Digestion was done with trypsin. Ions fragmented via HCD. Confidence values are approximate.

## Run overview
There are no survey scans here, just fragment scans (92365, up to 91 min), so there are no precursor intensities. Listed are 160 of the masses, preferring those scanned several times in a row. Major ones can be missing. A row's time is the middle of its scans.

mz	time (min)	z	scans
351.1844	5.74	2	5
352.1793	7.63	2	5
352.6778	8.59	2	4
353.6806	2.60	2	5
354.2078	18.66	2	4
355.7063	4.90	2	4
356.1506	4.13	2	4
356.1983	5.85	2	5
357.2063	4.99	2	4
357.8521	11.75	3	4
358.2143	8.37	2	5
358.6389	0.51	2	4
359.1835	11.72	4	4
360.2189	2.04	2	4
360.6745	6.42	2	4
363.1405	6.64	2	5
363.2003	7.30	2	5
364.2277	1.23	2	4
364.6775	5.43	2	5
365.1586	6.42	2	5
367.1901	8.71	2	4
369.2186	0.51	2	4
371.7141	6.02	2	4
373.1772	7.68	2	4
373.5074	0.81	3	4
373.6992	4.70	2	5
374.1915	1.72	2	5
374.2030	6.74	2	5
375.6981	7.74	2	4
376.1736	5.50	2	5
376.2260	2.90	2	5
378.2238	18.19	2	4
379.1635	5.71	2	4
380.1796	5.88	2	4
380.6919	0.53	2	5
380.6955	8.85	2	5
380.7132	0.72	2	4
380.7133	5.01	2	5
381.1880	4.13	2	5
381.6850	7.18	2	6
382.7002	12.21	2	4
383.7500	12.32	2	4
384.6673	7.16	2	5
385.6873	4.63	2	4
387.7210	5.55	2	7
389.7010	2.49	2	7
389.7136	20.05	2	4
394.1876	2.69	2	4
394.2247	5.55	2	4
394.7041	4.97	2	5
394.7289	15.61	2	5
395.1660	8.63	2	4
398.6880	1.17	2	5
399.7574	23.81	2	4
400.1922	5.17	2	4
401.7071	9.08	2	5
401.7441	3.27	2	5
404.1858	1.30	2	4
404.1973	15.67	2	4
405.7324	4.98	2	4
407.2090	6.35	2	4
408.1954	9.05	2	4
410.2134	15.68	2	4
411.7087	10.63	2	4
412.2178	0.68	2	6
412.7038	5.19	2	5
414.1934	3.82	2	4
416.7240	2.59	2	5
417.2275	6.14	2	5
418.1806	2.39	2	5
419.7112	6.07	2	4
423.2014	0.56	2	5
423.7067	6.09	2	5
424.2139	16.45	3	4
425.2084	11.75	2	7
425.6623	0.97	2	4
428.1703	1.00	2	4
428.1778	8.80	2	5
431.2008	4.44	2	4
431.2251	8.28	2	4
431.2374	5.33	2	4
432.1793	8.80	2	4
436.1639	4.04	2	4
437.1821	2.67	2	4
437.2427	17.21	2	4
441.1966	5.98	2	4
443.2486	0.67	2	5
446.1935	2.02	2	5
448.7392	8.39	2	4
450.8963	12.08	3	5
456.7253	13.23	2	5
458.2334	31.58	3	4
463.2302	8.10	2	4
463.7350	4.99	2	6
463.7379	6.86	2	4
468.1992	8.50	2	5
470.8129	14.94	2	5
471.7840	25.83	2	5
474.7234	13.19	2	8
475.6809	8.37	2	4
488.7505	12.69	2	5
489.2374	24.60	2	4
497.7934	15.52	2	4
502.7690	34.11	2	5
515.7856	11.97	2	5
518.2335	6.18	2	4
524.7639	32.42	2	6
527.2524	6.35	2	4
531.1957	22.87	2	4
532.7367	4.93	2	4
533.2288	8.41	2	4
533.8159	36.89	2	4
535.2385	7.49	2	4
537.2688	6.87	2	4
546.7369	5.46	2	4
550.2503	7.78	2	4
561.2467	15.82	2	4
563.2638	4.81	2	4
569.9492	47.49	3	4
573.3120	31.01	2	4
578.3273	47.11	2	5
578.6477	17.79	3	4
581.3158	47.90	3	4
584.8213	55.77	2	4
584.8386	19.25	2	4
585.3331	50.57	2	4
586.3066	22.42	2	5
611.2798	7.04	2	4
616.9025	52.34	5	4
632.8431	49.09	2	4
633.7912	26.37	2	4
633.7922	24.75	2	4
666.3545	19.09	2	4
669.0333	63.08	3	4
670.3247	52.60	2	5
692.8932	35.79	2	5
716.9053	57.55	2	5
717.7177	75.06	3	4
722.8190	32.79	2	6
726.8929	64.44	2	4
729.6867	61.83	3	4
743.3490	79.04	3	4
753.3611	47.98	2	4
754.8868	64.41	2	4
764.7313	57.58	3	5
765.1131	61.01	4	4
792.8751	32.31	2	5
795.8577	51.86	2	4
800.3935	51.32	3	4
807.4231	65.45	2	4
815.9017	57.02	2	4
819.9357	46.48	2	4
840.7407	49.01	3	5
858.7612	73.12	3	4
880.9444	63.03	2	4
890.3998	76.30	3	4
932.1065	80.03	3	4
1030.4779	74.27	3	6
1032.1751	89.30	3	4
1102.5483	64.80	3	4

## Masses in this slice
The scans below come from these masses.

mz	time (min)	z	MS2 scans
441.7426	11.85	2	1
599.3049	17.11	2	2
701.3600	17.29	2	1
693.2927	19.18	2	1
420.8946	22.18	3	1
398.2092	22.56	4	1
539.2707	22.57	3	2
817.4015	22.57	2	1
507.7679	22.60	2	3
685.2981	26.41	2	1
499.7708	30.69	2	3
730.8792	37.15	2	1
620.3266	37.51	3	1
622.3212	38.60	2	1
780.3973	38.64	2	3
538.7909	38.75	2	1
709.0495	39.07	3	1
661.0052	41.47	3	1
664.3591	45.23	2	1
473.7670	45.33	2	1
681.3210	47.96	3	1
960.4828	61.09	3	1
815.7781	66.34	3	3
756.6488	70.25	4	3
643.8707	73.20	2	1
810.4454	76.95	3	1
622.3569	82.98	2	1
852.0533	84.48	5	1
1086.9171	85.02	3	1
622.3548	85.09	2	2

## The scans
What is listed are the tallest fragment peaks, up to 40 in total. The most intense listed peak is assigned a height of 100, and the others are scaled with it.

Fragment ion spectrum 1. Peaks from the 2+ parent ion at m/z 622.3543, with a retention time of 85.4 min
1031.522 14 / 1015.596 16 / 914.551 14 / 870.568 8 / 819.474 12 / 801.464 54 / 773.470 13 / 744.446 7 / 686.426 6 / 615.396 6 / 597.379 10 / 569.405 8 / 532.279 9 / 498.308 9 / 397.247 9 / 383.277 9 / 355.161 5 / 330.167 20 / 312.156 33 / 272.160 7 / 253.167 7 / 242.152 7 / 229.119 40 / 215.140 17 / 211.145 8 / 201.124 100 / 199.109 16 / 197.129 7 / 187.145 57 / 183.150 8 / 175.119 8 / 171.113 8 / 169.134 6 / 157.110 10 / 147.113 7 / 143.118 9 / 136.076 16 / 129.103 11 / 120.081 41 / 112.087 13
Marked peaks: y1 (175.12) | y4 (498.31) | y5 (597.38) | y6 (744.45) | y7 (801.46) | y8 (914.55) | y9 (1015.60) | b2 (229.12) | b3 (330.17) | y1-H2O (157.11) | y3-H2O (383.28) | b3-H2O (312.16) | a2 (201.12) | LG-CO internal (143.12) | LG internal (171.11) | IT-CO internal (187.15) | IT-H2O internal (197.13) | IT internal (215.14) | TLG internal (272.16) | Imm-R-NH3 (112.09) | Imm-F (120.08)
Putative peptide: DITLGFVD(-h2o)LLR
P(correct): 25%
Could also be: anything else (75%)

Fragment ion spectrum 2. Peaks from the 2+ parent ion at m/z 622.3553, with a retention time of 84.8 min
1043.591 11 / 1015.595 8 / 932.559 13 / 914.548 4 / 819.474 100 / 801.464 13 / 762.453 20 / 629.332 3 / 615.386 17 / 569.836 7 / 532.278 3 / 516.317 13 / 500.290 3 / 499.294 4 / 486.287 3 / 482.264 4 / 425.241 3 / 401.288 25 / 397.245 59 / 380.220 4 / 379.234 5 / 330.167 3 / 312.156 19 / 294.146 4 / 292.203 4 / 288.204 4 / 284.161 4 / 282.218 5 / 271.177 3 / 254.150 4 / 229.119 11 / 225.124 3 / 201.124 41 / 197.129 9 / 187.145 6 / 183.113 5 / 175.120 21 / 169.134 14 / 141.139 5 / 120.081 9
Marked peaks: y1 (175.12) | y2 (288.20) | y3 (401.29) | y4 (516.32) | y5 (615.39) | y6 (762.45) | y7 (819.47) | y8 (932.56) | y9 (1015.60) | b2 (229.12) | b3 (312.16) | b4 (425.24) | b5 (482.26) | b6 (629.33) | y2-NH3 (271.18) | y4-NH3 (499.29) | y7-H2O (801.46) | y8-H2O (914.55) | b3-H2O (294.15) | a2 (201.12) | a3 (284.16) | a4 (397.25) | IT(-h2o)-CO internal (169.13) | IT(-h2o) internal (197.13) | T(-h2o)LG internal (254.15) | Imm-F (120.08)
Putative peptide: DIT(-h2o)LGFVDLLR
P(correct): 90%

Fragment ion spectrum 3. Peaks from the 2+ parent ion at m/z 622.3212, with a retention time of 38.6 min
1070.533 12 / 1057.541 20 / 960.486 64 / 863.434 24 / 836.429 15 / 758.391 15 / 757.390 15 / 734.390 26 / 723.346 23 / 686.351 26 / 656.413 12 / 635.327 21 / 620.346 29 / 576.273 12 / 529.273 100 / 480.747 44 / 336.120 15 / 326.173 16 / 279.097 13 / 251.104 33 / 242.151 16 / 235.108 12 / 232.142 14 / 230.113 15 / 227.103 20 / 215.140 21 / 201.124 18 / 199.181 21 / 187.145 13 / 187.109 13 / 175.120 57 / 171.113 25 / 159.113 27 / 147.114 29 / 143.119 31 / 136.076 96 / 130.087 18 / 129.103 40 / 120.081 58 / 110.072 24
Marked peaks: y1 (175.12) | y5 (635.33) | y6 (734.39) | y7 (863.43) | y8 (960.49) | y8 2+ (480.75) | y9 (1057.54) | y9 2+ (529.27) | b2 (187.11) | a2 (159.11) | PEV internal (326.17)
Putative peptide: SVPPEVMESIR
P(correct): 99%

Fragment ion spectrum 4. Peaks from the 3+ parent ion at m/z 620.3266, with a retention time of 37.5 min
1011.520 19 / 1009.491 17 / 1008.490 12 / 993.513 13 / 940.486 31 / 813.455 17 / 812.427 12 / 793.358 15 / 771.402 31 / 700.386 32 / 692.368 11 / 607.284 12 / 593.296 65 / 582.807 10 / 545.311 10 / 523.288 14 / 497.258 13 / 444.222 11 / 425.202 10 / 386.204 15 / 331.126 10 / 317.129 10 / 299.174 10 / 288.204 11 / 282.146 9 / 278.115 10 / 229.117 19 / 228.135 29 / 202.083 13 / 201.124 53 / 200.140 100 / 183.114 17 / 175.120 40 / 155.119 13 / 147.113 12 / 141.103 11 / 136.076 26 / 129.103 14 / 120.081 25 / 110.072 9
Marked peaks: y1 (175.12) | y5 (545.31) | y7 (771.40) | y7 2+ (386.20) | y12 2+ (582.81)
Putative peptide: ATPPSVAAPPAGAPEVAAER
P(correct): 60%
Could also be: anything else (40%)

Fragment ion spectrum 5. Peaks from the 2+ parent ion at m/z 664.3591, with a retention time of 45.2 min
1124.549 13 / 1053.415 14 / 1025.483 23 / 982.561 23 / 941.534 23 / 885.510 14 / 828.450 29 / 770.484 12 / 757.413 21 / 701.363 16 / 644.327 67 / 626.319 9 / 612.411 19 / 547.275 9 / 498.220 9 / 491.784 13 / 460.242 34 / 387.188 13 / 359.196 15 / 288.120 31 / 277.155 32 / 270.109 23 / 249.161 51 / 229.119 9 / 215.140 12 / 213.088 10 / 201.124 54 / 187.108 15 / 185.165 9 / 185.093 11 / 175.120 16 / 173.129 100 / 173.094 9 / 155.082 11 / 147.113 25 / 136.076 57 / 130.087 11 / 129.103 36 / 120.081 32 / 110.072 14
Marked peaks: y1 (147.11) | y4 (460.24) | y5 (547.28) | y6 (644.33) | y7 (757.41) | y8 (828.45) | y9 (941.53) | b2 (173.09) | b3 (288.12) | b4 (387.19) | y1-H2O (129.10) | y1-NH3 (130.09) | y6-H2O (626.32) | b2-H2O (155.08) | b3-H2O (270.11) | a4 (359.20) | PSPTD internal (498.22)
Putative peptide: ATDVLALPSPTDK
P(correct): 99%

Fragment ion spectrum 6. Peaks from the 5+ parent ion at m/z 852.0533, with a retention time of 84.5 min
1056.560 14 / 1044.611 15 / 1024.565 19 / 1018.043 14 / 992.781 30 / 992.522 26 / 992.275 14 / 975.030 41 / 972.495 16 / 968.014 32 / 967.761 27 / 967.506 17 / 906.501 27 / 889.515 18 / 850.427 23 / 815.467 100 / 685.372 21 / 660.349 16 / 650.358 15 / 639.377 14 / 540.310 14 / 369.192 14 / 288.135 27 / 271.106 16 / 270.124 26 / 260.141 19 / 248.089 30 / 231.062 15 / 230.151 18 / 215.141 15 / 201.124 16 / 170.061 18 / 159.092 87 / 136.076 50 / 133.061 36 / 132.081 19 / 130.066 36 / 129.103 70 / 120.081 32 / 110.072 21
Marked peaks: y7 (815.47) | y9 (1044.61) | y17 2+ (906.50) | y18 2+ (975.03) | y18 3+ (650.36) | y19 2+ (1024.57) | b2 (288.14) | b2-H2O (270.12) | b3-H2O (369.19) | a2 (260.14) | TV internal (201.12) | TK internal (230.15) | Imm-H (110.07) | Imm-F (120.08) | Imm-W (159.09)
Putative peptide: WTVSEVAESVKEDFGSIDILVHSLANGPEVTKPLLETSR selected as M+3
P(correct): 60%
Could also be: anything else (40%)

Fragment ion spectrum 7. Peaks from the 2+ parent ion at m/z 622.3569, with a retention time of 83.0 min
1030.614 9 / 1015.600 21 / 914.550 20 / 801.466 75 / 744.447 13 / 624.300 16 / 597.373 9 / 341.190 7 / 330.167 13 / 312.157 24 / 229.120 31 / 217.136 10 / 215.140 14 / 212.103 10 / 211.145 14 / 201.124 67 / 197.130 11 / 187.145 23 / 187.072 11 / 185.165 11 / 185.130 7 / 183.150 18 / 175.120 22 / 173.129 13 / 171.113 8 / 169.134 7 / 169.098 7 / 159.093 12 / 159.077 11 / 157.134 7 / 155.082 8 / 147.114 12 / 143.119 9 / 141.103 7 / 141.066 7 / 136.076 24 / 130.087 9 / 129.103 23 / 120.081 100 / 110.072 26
Same precursor as scan 2, but 2 min earlier. A modification may sit on another residue here, which would move the fragments between the two sites. Shared peaks include that scan's b2, y1 and y9.
Marked peaks: y1 (175.12) | y5 (597.37) | y6 (744.45) | y7 (801.47) | y8 (914.55) | y9 (1015.60) | b2 (229.12) | b3 (330.17) | b3-H2O (312.16) | a2 (201.12) | LG-CO internal (143.12) | LG internal (171.11) | IT-CO internal (187.15) | IT-H2O internal (197.13) | IT internal (215.14) | Imm-F (120.08)
Putative peptide: DITLGFVD(-h2o)LLR
P(correct): 85%
Could also be: anything else (15%)

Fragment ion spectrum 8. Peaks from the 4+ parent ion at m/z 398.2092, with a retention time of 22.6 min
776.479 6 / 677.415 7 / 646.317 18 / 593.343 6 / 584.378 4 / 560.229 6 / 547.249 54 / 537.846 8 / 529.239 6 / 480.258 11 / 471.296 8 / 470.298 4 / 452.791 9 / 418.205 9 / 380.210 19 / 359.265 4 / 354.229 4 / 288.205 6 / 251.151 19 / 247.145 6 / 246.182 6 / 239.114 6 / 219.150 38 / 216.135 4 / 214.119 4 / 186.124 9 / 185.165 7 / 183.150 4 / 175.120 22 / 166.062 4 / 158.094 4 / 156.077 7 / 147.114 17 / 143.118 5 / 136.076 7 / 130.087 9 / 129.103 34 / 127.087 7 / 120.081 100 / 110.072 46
Marked peaks: y1 (175.12) | y4 (480.26) | y5 (593.34) | y1-NH3 (158.09) | a2 (127.09) | Imm-H (110.07) | Imm-F (120.08)
Putative peptide: GPTHQPIEHLASFR
P(correct): 50%
Could also be: anything else (50%)

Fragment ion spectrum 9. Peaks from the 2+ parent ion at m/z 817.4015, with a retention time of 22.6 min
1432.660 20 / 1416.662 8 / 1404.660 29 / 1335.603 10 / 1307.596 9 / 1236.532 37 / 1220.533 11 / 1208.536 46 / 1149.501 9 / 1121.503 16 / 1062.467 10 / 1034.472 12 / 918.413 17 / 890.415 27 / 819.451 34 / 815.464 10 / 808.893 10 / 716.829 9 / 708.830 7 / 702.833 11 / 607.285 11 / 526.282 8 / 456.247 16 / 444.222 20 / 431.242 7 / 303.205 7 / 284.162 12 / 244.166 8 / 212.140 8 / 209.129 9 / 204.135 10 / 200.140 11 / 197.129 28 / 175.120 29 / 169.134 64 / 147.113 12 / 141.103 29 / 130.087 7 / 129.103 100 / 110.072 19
Marked peaks: y1 (175.12) | y4 (444.22) | y5 (607.29) | y7 (890.42) | b2 (200.14) | y11-H2O (1220.53) | y13-H2O (1416.66) | y13-H2O 2+ (708.83) | p-NH3 2+ (808.89)
Putative peptide: AKPVSSSSPWYGPDR
P(correct): 90%

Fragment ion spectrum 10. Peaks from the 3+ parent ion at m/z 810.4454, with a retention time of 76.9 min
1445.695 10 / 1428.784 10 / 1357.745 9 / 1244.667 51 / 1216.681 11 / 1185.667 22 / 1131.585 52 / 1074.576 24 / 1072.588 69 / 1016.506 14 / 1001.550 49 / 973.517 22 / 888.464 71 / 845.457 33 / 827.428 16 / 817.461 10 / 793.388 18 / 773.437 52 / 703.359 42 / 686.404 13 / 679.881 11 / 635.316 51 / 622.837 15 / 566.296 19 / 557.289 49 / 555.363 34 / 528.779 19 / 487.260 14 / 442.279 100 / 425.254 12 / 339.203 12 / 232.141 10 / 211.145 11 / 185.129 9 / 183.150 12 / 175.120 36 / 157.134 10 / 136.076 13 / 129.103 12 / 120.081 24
Marked peaks: y1 (175.12) | y2 (232.14) | y4 (442.28) | y5 (555.36) | y6 (686.40) | y7 (773.44) | y8 (888.46) | y9 (1001.55) | y10 (1072.59) | y11 (1185.67) | b5 (635.32) | b7 (845.46) | b8 (973.52) | b8 2+ (487.26) | b10 (1131.59) | b10 2+ (566.30) | b11 (1244.67) | b11 2+ (622.84) | b12 (1357.75) | b13 (1428.78) | y4-NH3 (425.25) | b9-H2O 2+ (528.78) | b10-H2O 2+ (557.29) | a7 (817.46) | a11 (1216.68) | IA-CO internal (157.13) | PL-CO internal (183.15) | IA internal (185.13) | PL internal (211.15) | PLQ internal (339.20) | Imm-Y (136.08)
Putative peptide: RSVYEPLQTGLIAIDSMIPIGR
P(correct): 99%

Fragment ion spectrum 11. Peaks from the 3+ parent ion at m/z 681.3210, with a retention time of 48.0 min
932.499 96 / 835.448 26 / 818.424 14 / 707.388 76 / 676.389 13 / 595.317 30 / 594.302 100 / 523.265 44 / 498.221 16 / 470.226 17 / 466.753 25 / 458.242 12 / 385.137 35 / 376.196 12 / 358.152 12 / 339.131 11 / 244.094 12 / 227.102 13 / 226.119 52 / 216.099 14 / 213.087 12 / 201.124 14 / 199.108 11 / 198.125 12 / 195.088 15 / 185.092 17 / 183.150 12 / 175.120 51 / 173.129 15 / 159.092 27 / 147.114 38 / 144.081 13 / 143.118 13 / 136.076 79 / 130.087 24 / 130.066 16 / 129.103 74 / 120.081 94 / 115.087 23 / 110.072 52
Marked peaks: y1 (175.12) | y3 (376.20) | y4 (523.27) | y5 (594.30) | y6 (707.39) | y7 (835.45) | y8 (932.50) | y8 2+ (466.75) | y7-NH3 (818.42) | y8-NH3 2+ (458.24) | b2-H2O (213.09) | b4-H2O (385.14) | b5-H2O (498.22) | PQ-CO internal (198.13) | TN internal (216.10) | PQ internal (226.12) | NE internal (244.09) | Imm-F (120.08) | Imm-Y (136.08)
Putative peptide: ETGDIYSTNEPQIAFNSR
P(correct): 90%

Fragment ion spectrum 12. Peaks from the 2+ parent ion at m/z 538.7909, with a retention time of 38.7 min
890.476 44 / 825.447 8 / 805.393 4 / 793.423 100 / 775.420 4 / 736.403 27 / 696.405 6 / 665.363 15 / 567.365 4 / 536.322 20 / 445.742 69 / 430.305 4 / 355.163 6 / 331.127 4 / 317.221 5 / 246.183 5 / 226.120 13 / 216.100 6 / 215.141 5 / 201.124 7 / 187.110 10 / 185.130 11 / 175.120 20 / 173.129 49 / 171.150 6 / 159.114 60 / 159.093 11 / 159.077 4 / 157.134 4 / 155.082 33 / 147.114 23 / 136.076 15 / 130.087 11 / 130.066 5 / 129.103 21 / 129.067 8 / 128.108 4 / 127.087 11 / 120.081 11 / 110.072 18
Marked peaks: y1 (175.12) | y4 (536.32) | y5 (665.36) | y6 (736.40) | y7 (793.42) | y8 (890.48) | y8 2+ (445.74) | b2 (187.11) | y7-H2O (775.42) | a2 (159.11) | PG-CO internal (127.09) | GA internal (129.07) | PG internal (155.08) | PGA internal (226.12) | PGAE internal (355.16) | Imm-F (120.08)
Putative peptide: SVPGAETFLR
P(correct): 99%

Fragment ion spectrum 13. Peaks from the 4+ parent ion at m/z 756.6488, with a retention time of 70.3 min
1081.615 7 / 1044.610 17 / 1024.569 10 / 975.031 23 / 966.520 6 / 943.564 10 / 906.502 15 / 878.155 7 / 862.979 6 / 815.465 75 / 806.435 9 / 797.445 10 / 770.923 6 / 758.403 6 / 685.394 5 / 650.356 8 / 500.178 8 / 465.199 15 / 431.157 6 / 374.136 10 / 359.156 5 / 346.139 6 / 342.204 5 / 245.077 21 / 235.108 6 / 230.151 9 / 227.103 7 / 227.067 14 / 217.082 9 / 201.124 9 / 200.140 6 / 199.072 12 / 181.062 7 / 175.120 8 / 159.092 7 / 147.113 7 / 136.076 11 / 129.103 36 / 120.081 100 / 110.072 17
Marked peaks: y1 (175.12) | y7 (815.47) | y8 (943.56) | y9 (1044.61) | y12 2+ (685.39) | y14 2+ (770.92) | y15 2+ (806.44) | y16 2+ (862.98) | y17 2+ (906.50) | y18 2+ (975.03) | y18 3+ (650.36) | y19 2+ (1024.57) | y18-NH3 2+ (966.52) | SI internal (201.12) | PE internal (227.10) | TK internal (230.15) | IDI internal (342.20) | Imm-H (110.07) | Imm-F (120.08)
Putative peptide: DDFGSIDILVHSLANGPEVTKPLLETSR
P(correct): 90%

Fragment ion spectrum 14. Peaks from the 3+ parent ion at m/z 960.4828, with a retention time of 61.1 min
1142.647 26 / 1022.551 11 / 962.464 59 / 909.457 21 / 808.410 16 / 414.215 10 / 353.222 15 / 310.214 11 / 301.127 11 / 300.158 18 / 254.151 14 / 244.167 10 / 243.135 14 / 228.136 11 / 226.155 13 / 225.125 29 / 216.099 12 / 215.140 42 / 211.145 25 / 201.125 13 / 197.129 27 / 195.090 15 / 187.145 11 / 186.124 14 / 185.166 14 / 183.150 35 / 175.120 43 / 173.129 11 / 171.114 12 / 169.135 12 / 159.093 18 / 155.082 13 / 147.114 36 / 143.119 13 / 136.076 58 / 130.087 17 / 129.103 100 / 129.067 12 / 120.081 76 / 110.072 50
Marked peaks: y1 (147.11) | y8 (808.41) | y9 (909.46) | y10 (1022.55) | y1-H2O (129.10) | y1-NH3 (130.09) | Imm-F (120.08)
Putative peptide: VVPVASM(ox)LTPNQFEAEQLTGSSITSEK
P(correct): 60%
Could also be: anything else (40%)

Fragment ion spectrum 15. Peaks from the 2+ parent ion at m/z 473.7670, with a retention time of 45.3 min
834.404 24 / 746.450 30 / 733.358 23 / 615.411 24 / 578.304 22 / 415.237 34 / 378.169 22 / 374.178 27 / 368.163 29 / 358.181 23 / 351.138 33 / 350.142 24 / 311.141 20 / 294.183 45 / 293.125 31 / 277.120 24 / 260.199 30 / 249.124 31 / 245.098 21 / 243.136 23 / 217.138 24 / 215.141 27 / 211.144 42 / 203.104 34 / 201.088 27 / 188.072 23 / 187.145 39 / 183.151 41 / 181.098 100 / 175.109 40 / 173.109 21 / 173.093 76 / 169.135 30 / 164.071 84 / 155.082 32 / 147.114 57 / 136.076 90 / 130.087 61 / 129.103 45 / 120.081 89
Marked peaks: y1 (147.11) | y2 (260.20) | y5 (615.41) | y6 (746.45) | b2 (201.09) | y1-H2O (129.10) | y1-NH3 (130.09) | a2 (173.09) | EML internal (374.18)
Putative peptide: AEMLEILK
P(correct): 98%

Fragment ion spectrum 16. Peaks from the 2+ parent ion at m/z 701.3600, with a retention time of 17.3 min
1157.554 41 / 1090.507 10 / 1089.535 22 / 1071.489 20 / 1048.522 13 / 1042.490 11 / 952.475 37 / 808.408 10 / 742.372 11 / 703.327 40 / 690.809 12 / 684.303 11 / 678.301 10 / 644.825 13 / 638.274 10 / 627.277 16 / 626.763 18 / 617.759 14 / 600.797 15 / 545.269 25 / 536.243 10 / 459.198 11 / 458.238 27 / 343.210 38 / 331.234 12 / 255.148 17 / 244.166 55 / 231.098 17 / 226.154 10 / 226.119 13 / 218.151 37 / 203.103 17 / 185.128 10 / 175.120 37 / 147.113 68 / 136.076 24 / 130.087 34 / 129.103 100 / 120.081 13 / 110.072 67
Marked peaks: y1 (147.11) | y2 (218.15) | y3 (331.23) | y7 (808.41) | y9 (952.48) | y10 (1089.54) | y10 2+ (545.27) | y12 2+ (644.83) | b2 (185.13) | b10 (1071.49) | b10 2+ (536.24) | y1-H2O (129.10) | y1-NH3 (130.09) | y11-NH3 2+ (600.80) | Imm-H (110.07) | Imm-F (120.08)
Putative peptide: IAQHGSFQSDLAK
P(correct): 99%

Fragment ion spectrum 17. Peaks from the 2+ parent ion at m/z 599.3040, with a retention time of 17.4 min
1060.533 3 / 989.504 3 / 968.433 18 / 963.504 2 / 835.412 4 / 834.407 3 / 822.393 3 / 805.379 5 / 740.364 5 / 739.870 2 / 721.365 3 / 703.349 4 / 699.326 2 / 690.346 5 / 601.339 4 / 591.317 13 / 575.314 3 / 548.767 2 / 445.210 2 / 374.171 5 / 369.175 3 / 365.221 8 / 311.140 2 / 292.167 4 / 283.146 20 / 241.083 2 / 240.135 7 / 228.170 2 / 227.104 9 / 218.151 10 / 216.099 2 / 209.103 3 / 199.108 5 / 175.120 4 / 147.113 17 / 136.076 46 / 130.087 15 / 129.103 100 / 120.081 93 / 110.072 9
Marked peaks: -
Putative peptide: unassigned

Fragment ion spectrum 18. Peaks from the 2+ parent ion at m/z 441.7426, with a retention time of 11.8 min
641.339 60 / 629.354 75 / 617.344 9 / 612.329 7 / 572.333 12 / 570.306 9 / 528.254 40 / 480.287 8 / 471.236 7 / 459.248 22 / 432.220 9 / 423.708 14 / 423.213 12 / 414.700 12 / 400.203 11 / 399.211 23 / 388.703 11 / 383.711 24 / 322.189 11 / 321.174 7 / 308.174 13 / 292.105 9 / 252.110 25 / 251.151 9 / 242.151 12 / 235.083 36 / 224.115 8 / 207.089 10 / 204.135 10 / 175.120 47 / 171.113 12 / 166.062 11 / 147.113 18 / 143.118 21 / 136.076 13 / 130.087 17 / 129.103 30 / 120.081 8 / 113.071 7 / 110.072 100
Marked peaks: y1 (175.12) | y3 (399.21) | y4 (528.25) | y5 (641.34) | y5 2+ (321.17) | b3 (242.15) | Imm-H (110.07)
Putative peptide: AGILESHR
P(correct): 95%

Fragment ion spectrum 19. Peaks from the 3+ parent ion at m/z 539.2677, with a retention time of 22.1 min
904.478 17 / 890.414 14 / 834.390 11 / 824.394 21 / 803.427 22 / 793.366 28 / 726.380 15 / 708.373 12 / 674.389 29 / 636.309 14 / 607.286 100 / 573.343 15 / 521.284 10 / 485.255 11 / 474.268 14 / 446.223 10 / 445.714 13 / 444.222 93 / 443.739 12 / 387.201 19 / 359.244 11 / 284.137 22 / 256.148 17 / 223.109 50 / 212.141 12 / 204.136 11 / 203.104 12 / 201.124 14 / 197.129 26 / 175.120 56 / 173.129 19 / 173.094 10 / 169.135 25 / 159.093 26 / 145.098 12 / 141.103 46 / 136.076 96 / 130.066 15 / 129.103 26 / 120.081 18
Marked peaks: y1 (175.12) | y3 (387.20) | y4 (444.22) | y5 (607.29) | y6 (793.37) | y7 (890.41) | y7 2+ (445.71) | b8 (726.38) | b8-H2O (708.37) | PV-CO internal (169.14) | PV internal (197.13) | Imm-Y (136.08) | Imm-W (159.09)
Putative peptide: AKPVS(-h2o)SSSPWYGPDR
P(correct): 10%
Could also be: AKPVSS(-h2o)SSPWYGPDR (10%); AKPVSSS(-h2o)SPWYGPDR (10%); AKPVSSSS(-h2o)PWYGPDR (10%); anything else (60%)

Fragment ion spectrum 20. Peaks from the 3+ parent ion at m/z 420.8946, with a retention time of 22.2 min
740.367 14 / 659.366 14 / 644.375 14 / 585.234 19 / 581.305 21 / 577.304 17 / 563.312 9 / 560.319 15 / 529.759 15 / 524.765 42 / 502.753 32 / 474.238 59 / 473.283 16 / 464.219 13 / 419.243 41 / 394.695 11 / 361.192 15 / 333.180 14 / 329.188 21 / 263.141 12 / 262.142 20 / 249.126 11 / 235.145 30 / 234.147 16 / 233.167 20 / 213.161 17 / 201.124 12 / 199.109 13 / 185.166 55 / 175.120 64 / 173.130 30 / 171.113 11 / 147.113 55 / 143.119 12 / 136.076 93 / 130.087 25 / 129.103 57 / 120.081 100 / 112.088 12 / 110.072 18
Marked peaks: y1 (175.12) | y5 2+ (361.19) | y7 2+ (474.24) | y8 2+ (524.77) | y9 2+ (581.31) | b2 (213.16) | a2 (185.17) | Imm-R-NH3 (112.09) | Imm-F (120.08)
Putative peptide: VLTPENEFRR
P(correct): 90%

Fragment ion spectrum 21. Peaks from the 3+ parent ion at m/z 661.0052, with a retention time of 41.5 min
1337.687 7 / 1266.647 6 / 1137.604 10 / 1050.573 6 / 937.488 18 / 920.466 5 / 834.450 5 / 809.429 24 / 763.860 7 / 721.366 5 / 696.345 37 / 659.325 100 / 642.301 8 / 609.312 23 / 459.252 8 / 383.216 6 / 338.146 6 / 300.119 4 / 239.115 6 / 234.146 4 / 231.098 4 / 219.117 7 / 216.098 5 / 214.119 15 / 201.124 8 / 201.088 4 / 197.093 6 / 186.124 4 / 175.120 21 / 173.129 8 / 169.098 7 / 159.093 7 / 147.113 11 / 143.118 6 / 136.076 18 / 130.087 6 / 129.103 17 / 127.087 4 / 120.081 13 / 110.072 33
Marked peaks: y1 (175.12) | y3 (383.22) | y5 (609.31) | y6 (696.35) | y7 (809.43) | y8 (937.49) | y9 (1050.57) | y10 (1137.60) | y11 (1266.65) | y12 (1337.69) | b2 (214.12) | y8-NH3 (920.47) | b2-NH3 (197.09) | a2 (186.12) | SI-CO internal (173.13) | AE internal (201.09) | SI internal (201.12) | NT internal (216.10) | TE internal (231.10) | EHA internal (338.15) | Imm-H (110.07)
Putative peptide: VNTESIAESLQISPEHAR
P(correct): 99%

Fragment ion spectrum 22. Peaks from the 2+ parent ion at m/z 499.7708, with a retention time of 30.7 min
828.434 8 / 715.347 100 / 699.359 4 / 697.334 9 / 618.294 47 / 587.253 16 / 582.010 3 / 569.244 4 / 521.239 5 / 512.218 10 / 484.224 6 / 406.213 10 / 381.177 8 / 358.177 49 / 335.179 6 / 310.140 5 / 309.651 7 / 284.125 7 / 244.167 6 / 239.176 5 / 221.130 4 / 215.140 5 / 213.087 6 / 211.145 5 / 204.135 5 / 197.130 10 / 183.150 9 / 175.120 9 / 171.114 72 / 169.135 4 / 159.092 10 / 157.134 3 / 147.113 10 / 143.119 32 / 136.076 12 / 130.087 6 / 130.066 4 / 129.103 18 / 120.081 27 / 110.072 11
Marked peaks: y1 (147.11) | y2 (204.14) | y3 (335.18) | y4 (406.21) | y5 (521.24) | y6 (618.29) | y6 2+ (309.65) | y7 (715.35) | y7 2+ (358.18) | y8 (828.43) | b2 (171.11) | y1-H2O (129.10) | y1-NH3 (130.09) | y7-H2O (697.33) | a2 (143.12) | LP-CO internal (183.15) | LP internal (211.15) | PD internal (213.09) | PDA internal (284.13) | PPD internal (310.14) | PPDA internal (381.18) | PPDAM internal (512.22) | PPDAMG internal (569.24)
Putative peptide: VALPPDAMGK
P(correct): 99%

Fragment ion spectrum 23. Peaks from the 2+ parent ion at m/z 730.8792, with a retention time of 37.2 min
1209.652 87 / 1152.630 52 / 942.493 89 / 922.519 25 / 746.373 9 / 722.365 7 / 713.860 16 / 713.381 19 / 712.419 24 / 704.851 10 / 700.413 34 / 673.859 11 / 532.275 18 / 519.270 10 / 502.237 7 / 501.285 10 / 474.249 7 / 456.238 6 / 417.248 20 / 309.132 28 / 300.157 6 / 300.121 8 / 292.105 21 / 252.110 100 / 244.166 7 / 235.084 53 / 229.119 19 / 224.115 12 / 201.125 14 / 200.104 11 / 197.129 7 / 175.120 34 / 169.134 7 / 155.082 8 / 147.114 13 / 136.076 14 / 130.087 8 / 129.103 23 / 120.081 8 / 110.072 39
Marked peaks: y1 (175.12) | y3 (417.25) | y4 (532.28) | y6 (746.37) | y8 (942.49) | y10 (1152.63) | y11 (1209.65) | y12 2+ (673.86) | b2 (252.11) | b3 (309.13) | b5 (519.27) | b2-NH3 (235.08) | b3-NH3 (292.11) | b9-H2O 2+ (456.24) | a2 (224.12) | p-NH3 2+ (722.37) | GP internal (155.08) | PV-CO internal (169.13) | PV internal (197.13) | DI-CO internal (201.13) | DI internal (229.12) | Imm-H (110.07)
Putative peptide: NHGPIPVVDDIER
P(correct): 99%

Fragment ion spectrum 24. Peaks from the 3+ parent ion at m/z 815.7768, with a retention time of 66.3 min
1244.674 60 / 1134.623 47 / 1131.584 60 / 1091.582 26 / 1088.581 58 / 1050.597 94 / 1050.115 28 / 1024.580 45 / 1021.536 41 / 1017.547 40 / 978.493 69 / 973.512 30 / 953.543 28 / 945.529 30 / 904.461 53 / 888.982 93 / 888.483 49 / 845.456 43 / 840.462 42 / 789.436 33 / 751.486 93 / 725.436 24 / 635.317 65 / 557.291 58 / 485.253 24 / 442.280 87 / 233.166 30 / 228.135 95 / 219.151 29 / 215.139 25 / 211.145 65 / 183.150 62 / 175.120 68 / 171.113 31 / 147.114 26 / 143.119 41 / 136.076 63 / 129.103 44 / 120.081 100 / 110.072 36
Against scan 10, this peptide measures about 15.99 Da heavier. Shared peaks include scan 10's b5, b7, b8, b10, b11, y1 and y4. Shifted by that mass: scan 10's y7 to 789.44, y8 to 904.46, y9 to 1017.55, y10 to 1088.58.
Marked peaks: y1 (175.12) | y4 (442.28) | y7 (789.44) | y8 (904.46) | y9 (1017.55) | y10 (1088.58) | b5 (635.32) | b7 (845.46) | b8 (973.51) | b10 (1131.58) | b11 (1244.67) | y7-CH4SO (725.44) | y8-CH4SO (840.46) | y9-CH4SO (953.54) | y10-CH4SO (1024.58) | b10-H2O 2+ (557.29) | Imm-Y (136.08)
Putative peptide: RSVYEPLQTGLIAIDSM(ox)IPIGR
P(correct): 99%

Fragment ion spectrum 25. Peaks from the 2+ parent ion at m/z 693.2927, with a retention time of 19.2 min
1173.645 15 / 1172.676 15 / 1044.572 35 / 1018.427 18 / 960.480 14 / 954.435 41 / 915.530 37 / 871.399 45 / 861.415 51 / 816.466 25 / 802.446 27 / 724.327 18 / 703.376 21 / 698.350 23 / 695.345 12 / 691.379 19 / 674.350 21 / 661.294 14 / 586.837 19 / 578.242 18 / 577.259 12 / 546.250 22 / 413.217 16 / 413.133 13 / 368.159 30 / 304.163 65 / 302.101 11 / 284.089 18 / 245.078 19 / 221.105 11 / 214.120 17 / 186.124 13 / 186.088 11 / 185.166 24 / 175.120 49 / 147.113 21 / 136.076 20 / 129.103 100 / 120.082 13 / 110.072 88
Marked peaks: y1 (175.12) | y2 (304.16) | y5 (577.26) | y6 (724.33) | y7 (871.40) | y8 (1018.43) | y9 2+ (578.24) | b3 (368.16) | y8-CH4SO (954.44) | y9-CH4SO 2+ (546.25) | p-CH4SO 2+ (661.29) | Imm-H (110.07) | Imm-F (120.08)
Putative peptide: TEHM(ox)FFASDER
P(correct): 99%

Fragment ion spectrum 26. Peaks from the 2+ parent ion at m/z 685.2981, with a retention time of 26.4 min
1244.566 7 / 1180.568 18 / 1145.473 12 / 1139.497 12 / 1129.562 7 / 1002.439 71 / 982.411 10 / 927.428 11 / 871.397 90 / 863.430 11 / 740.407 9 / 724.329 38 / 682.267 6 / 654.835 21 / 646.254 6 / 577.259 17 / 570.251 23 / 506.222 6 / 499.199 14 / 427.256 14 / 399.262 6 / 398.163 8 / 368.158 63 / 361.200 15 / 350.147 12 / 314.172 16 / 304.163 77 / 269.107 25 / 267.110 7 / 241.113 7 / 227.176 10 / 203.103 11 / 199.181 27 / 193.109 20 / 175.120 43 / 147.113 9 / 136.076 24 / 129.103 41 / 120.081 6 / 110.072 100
Relative to scan 25, this peptide measures about 15.99 Da lighter. Recurring here: scan 25's b3, y1, y2, y5, y6 and y7. Shifted by that mass, divided by the ion's charge: that scan's y8 to 1002.44, y9 2+ to 570.25.
Marked peaks: y1 (175.12) | y2 (304.16) | y4 (506.22) | y5 (577.26) | y6 (724.33) | y7 (871.40) | y8 (1002.44) | y9 (1139.50) | y9 2+ (570.25) | b3 (368.16) | b4 (499.20) | b3-H2O (350.15) | a2 (203.10) | HM-CO internal (241.11) | EH internal (267.11) | HM internal (269.11) | Imm-H (110.07) | Imm-F (120.08)
Putative peptide: TEHMFFASDER
P(correct): 99%

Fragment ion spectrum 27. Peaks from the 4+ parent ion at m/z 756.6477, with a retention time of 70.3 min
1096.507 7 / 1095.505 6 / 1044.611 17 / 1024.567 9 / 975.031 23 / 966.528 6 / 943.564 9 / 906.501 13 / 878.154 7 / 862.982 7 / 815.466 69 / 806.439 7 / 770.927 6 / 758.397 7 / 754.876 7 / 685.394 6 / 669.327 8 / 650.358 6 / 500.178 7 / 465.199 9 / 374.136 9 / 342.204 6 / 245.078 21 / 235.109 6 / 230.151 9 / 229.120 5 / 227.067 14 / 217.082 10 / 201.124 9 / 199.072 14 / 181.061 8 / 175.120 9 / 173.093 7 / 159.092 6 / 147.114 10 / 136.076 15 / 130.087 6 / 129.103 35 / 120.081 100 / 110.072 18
Same precursor as scan 13 and at about the same time. Shared peaks include that scan's y12 2+, y14 2+, y15 2+, y16 2+, y17 2+, y18 2+, y18 3+ and y19 2+.
Marked peaks: y1 (175.12) | y7 (815.47) | y8 (943.56) | y9 (1044.61) | y12 2+ (685.39) | y14 2+ (770.93) | y15 2+ (806.44) | y16 2+ (862.98) | y17 2+ (906.50) | y18 2+ (975.03) | y18 3+ (650.36) | y19 2+ (1024.57) | y18-NH3 2+ (966.53) | SI internal (201.12) | ID internal (229.12) | TK internal (230.15) | IDI internal (342.20) | Imm-H (110.07) | Imm-F (120.08)
Putative peptide: DDFGSIDILVHSLANGPEVTKPLLETSR
P(correct): 90%

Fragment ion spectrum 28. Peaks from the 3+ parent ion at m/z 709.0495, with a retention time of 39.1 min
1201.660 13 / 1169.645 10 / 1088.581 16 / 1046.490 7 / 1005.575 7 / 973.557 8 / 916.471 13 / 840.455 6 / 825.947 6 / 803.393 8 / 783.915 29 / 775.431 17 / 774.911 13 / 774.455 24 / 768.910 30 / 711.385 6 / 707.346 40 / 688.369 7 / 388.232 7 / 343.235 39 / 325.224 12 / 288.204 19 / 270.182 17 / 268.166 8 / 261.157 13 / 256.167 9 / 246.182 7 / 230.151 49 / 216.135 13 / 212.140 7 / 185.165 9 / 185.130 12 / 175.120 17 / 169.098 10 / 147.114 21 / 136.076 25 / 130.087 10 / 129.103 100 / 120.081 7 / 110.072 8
Marked peaks: -
Putative peptide: unassigned

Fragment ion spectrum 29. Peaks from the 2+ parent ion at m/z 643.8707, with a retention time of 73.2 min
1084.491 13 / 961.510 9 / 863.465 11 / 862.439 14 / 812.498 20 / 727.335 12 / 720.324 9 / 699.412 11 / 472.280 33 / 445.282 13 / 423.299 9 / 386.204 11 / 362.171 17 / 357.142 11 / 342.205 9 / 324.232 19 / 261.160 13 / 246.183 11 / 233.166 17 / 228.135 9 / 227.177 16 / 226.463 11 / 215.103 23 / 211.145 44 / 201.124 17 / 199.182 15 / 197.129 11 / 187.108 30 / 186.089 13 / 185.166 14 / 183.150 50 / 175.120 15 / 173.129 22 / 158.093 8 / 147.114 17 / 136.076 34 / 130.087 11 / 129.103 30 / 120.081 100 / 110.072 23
Marked peaks: y1 (147.11) | y2 (246.18) | y4 (472.28) | y6 (699.41) | y7 (812.50) | b2 (215.10) | b3 (362.17) | y1-H2O (129.10) | y1-NH3 (130.09) | a2 (187.11) | Imm-F (120.08)
Putative peptide: DVFLLNLPEVK
P(correct): 99%

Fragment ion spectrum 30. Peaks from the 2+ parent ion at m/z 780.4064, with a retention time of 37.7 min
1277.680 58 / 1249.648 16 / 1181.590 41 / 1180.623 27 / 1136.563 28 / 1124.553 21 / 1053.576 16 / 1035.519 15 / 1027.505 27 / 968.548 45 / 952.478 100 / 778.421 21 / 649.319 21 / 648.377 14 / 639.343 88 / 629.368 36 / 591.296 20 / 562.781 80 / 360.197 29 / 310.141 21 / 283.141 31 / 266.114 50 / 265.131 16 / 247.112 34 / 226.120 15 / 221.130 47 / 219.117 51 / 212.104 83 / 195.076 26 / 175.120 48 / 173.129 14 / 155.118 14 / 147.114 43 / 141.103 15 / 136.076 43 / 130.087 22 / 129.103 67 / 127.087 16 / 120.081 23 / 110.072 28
Marked peaks: y1 (147.11) | y6 (629.37) | y9 (968.55) | y11 (1180.62) | y12 (1277.68) | y12 2+ (639.34) | b2 (212.10) | b3 (283.14) | y1-H2O (129.10) | y1-NH3 (130.09) | b2-NH3 (195.08) | b3-H2O (265.13) | b3-NH3 (266.11) | PPD internal (310.14) | PPDPLE internal (649.32)
Putative peptide: NPAPPDPLEPVNTAK
P(correct): 90%

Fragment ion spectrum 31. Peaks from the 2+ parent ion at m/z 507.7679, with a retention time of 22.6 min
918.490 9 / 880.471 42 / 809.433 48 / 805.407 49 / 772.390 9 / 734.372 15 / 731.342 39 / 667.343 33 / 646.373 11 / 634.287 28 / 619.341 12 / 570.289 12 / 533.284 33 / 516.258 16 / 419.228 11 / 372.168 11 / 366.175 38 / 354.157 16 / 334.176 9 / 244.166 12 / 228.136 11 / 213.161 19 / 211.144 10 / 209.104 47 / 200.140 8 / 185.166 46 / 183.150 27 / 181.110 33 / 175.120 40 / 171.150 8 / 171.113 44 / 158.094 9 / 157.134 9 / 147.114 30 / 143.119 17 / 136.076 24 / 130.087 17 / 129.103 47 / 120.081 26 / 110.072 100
Against scan 22, this peptide measures about 15.99 Da heavier. The peaks in common include scan 22's b2 and y1. Shifted by that mass, divided by the ion's charge: scan 22's y6 to 634.29, y7 to 731.34, y7 2+ to 366.18.
Marked peaks: y1 (147.11) | y6 (634.29) | y7 (731.34) | y7 2+ (366.18) | b2 (171.11) | y1-H2O (129.10) | y1-NH3 (130.09) | y6-CH4SO (570.29) | y7-CH4SO (667.34) | y7-CH4SO 2+ (334.18) | a2 (143.12)
Putative peptide: VALPPDAM(ox)GK
P(correct): 90%

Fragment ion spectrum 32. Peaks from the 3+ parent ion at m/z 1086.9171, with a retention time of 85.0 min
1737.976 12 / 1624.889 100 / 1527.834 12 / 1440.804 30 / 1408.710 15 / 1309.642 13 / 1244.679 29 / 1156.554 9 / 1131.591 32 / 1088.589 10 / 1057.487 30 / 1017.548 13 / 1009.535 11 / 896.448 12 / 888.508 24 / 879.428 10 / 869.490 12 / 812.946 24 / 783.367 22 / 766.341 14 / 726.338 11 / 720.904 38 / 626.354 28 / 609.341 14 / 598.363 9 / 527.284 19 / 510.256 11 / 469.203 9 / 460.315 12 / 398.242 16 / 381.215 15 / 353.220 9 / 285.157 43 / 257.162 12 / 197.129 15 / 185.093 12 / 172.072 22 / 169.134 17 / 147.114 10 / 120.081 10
Marked peaks: y1 (147.11) | y4 (460.32) | y8 (888.51) | y9 (1017.55) | y10 (1131.59) | y11 (1244.68) | y13 (1440.80) | y13 2+ (720.90) | y14 (1527.83) | y15 (1624.89) | y15 2+ (812.95) | y16 (1737.98) | y16 2+ (869.49) | b2 (172.07) | b3 (285.16) | b4 (398.24) | b5 (527.28) | b6 (626.35) | b13 (1309.64) | b14 (1408.71) | b4-NH3 (381.22) | b5-NH3 (510.26) | a3 (257.16) | a6 (598.36) | PV-CO internal (169.13) | PS internal (185.09) | PV internal (197.13)
Putative peptide: GNILEVGPENASQVILPSPVLNEGELESLLK
P(correct): 99%

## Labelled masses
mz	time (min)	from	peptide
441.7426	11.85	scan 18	AGILESHR
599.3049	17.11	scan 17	unknown
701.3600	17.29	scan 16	IAQHGSFQSDLAK
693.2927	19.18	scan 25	TEHM(ox)FFASDER
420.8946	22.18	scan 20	VLTPENEFRR
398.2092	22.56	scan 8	GPTHQPIEHLASFR (only a guess)
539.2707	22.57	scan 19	AKPVS(-h2o)SSSPWYGPDR (only a guess)
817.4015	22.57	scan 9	AKPVSSSSPWYGPDR
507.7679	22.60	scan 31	VALPPDAM(ox)GK
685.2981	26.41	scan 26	TEHMFFASDER
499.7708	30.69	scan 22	VALPPDAMGK
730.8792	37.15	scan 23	NHGPIPVVDDIER
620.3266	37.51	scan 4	ATPPSVAAPPAGAPEVAAER (uncertain)
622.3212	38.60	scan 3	SVPPEVMESIR
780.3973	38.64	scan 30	NPAPPDPLEPVNTAK
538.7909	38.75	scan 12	SVPGAETFLR
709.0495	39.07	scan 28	unknown
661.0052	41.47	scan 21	VNTESIAESLQISPEHAR
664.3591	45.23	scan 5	ATDVLALPSPTDK
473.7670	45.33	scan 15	AEMLEILK
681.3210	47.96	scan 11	ETGDIYSTNEPQIAFNSR
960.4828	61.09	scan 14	VVPVASM(ox)LTPNQFEAEQLTGSSITSEK (uncertain)
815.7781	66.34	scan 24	RSVYEPLQTGLIAIDSM(ox)IPIGR
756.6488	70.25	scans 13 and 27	DDFGSIDILVHSLANGPEVTKPLLETSR
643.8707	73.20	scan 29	DVFLLNLPEVK
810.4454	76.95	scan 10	RSVYEPLQTGLIAIDSMIPIGR
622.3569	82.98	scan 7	DITLGFVD(-h2o)LLR
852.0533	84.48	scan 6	WTVSEVAESVKEDFGSIDILVHSLANGPEVTKPLLETSR selected as M+3 (uncertain)
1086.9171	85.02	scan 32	GNILEVGPENASQVILPSPVLNEGELESLLK
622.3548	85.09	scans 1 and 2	DIT(-h2o)LGFVDLLR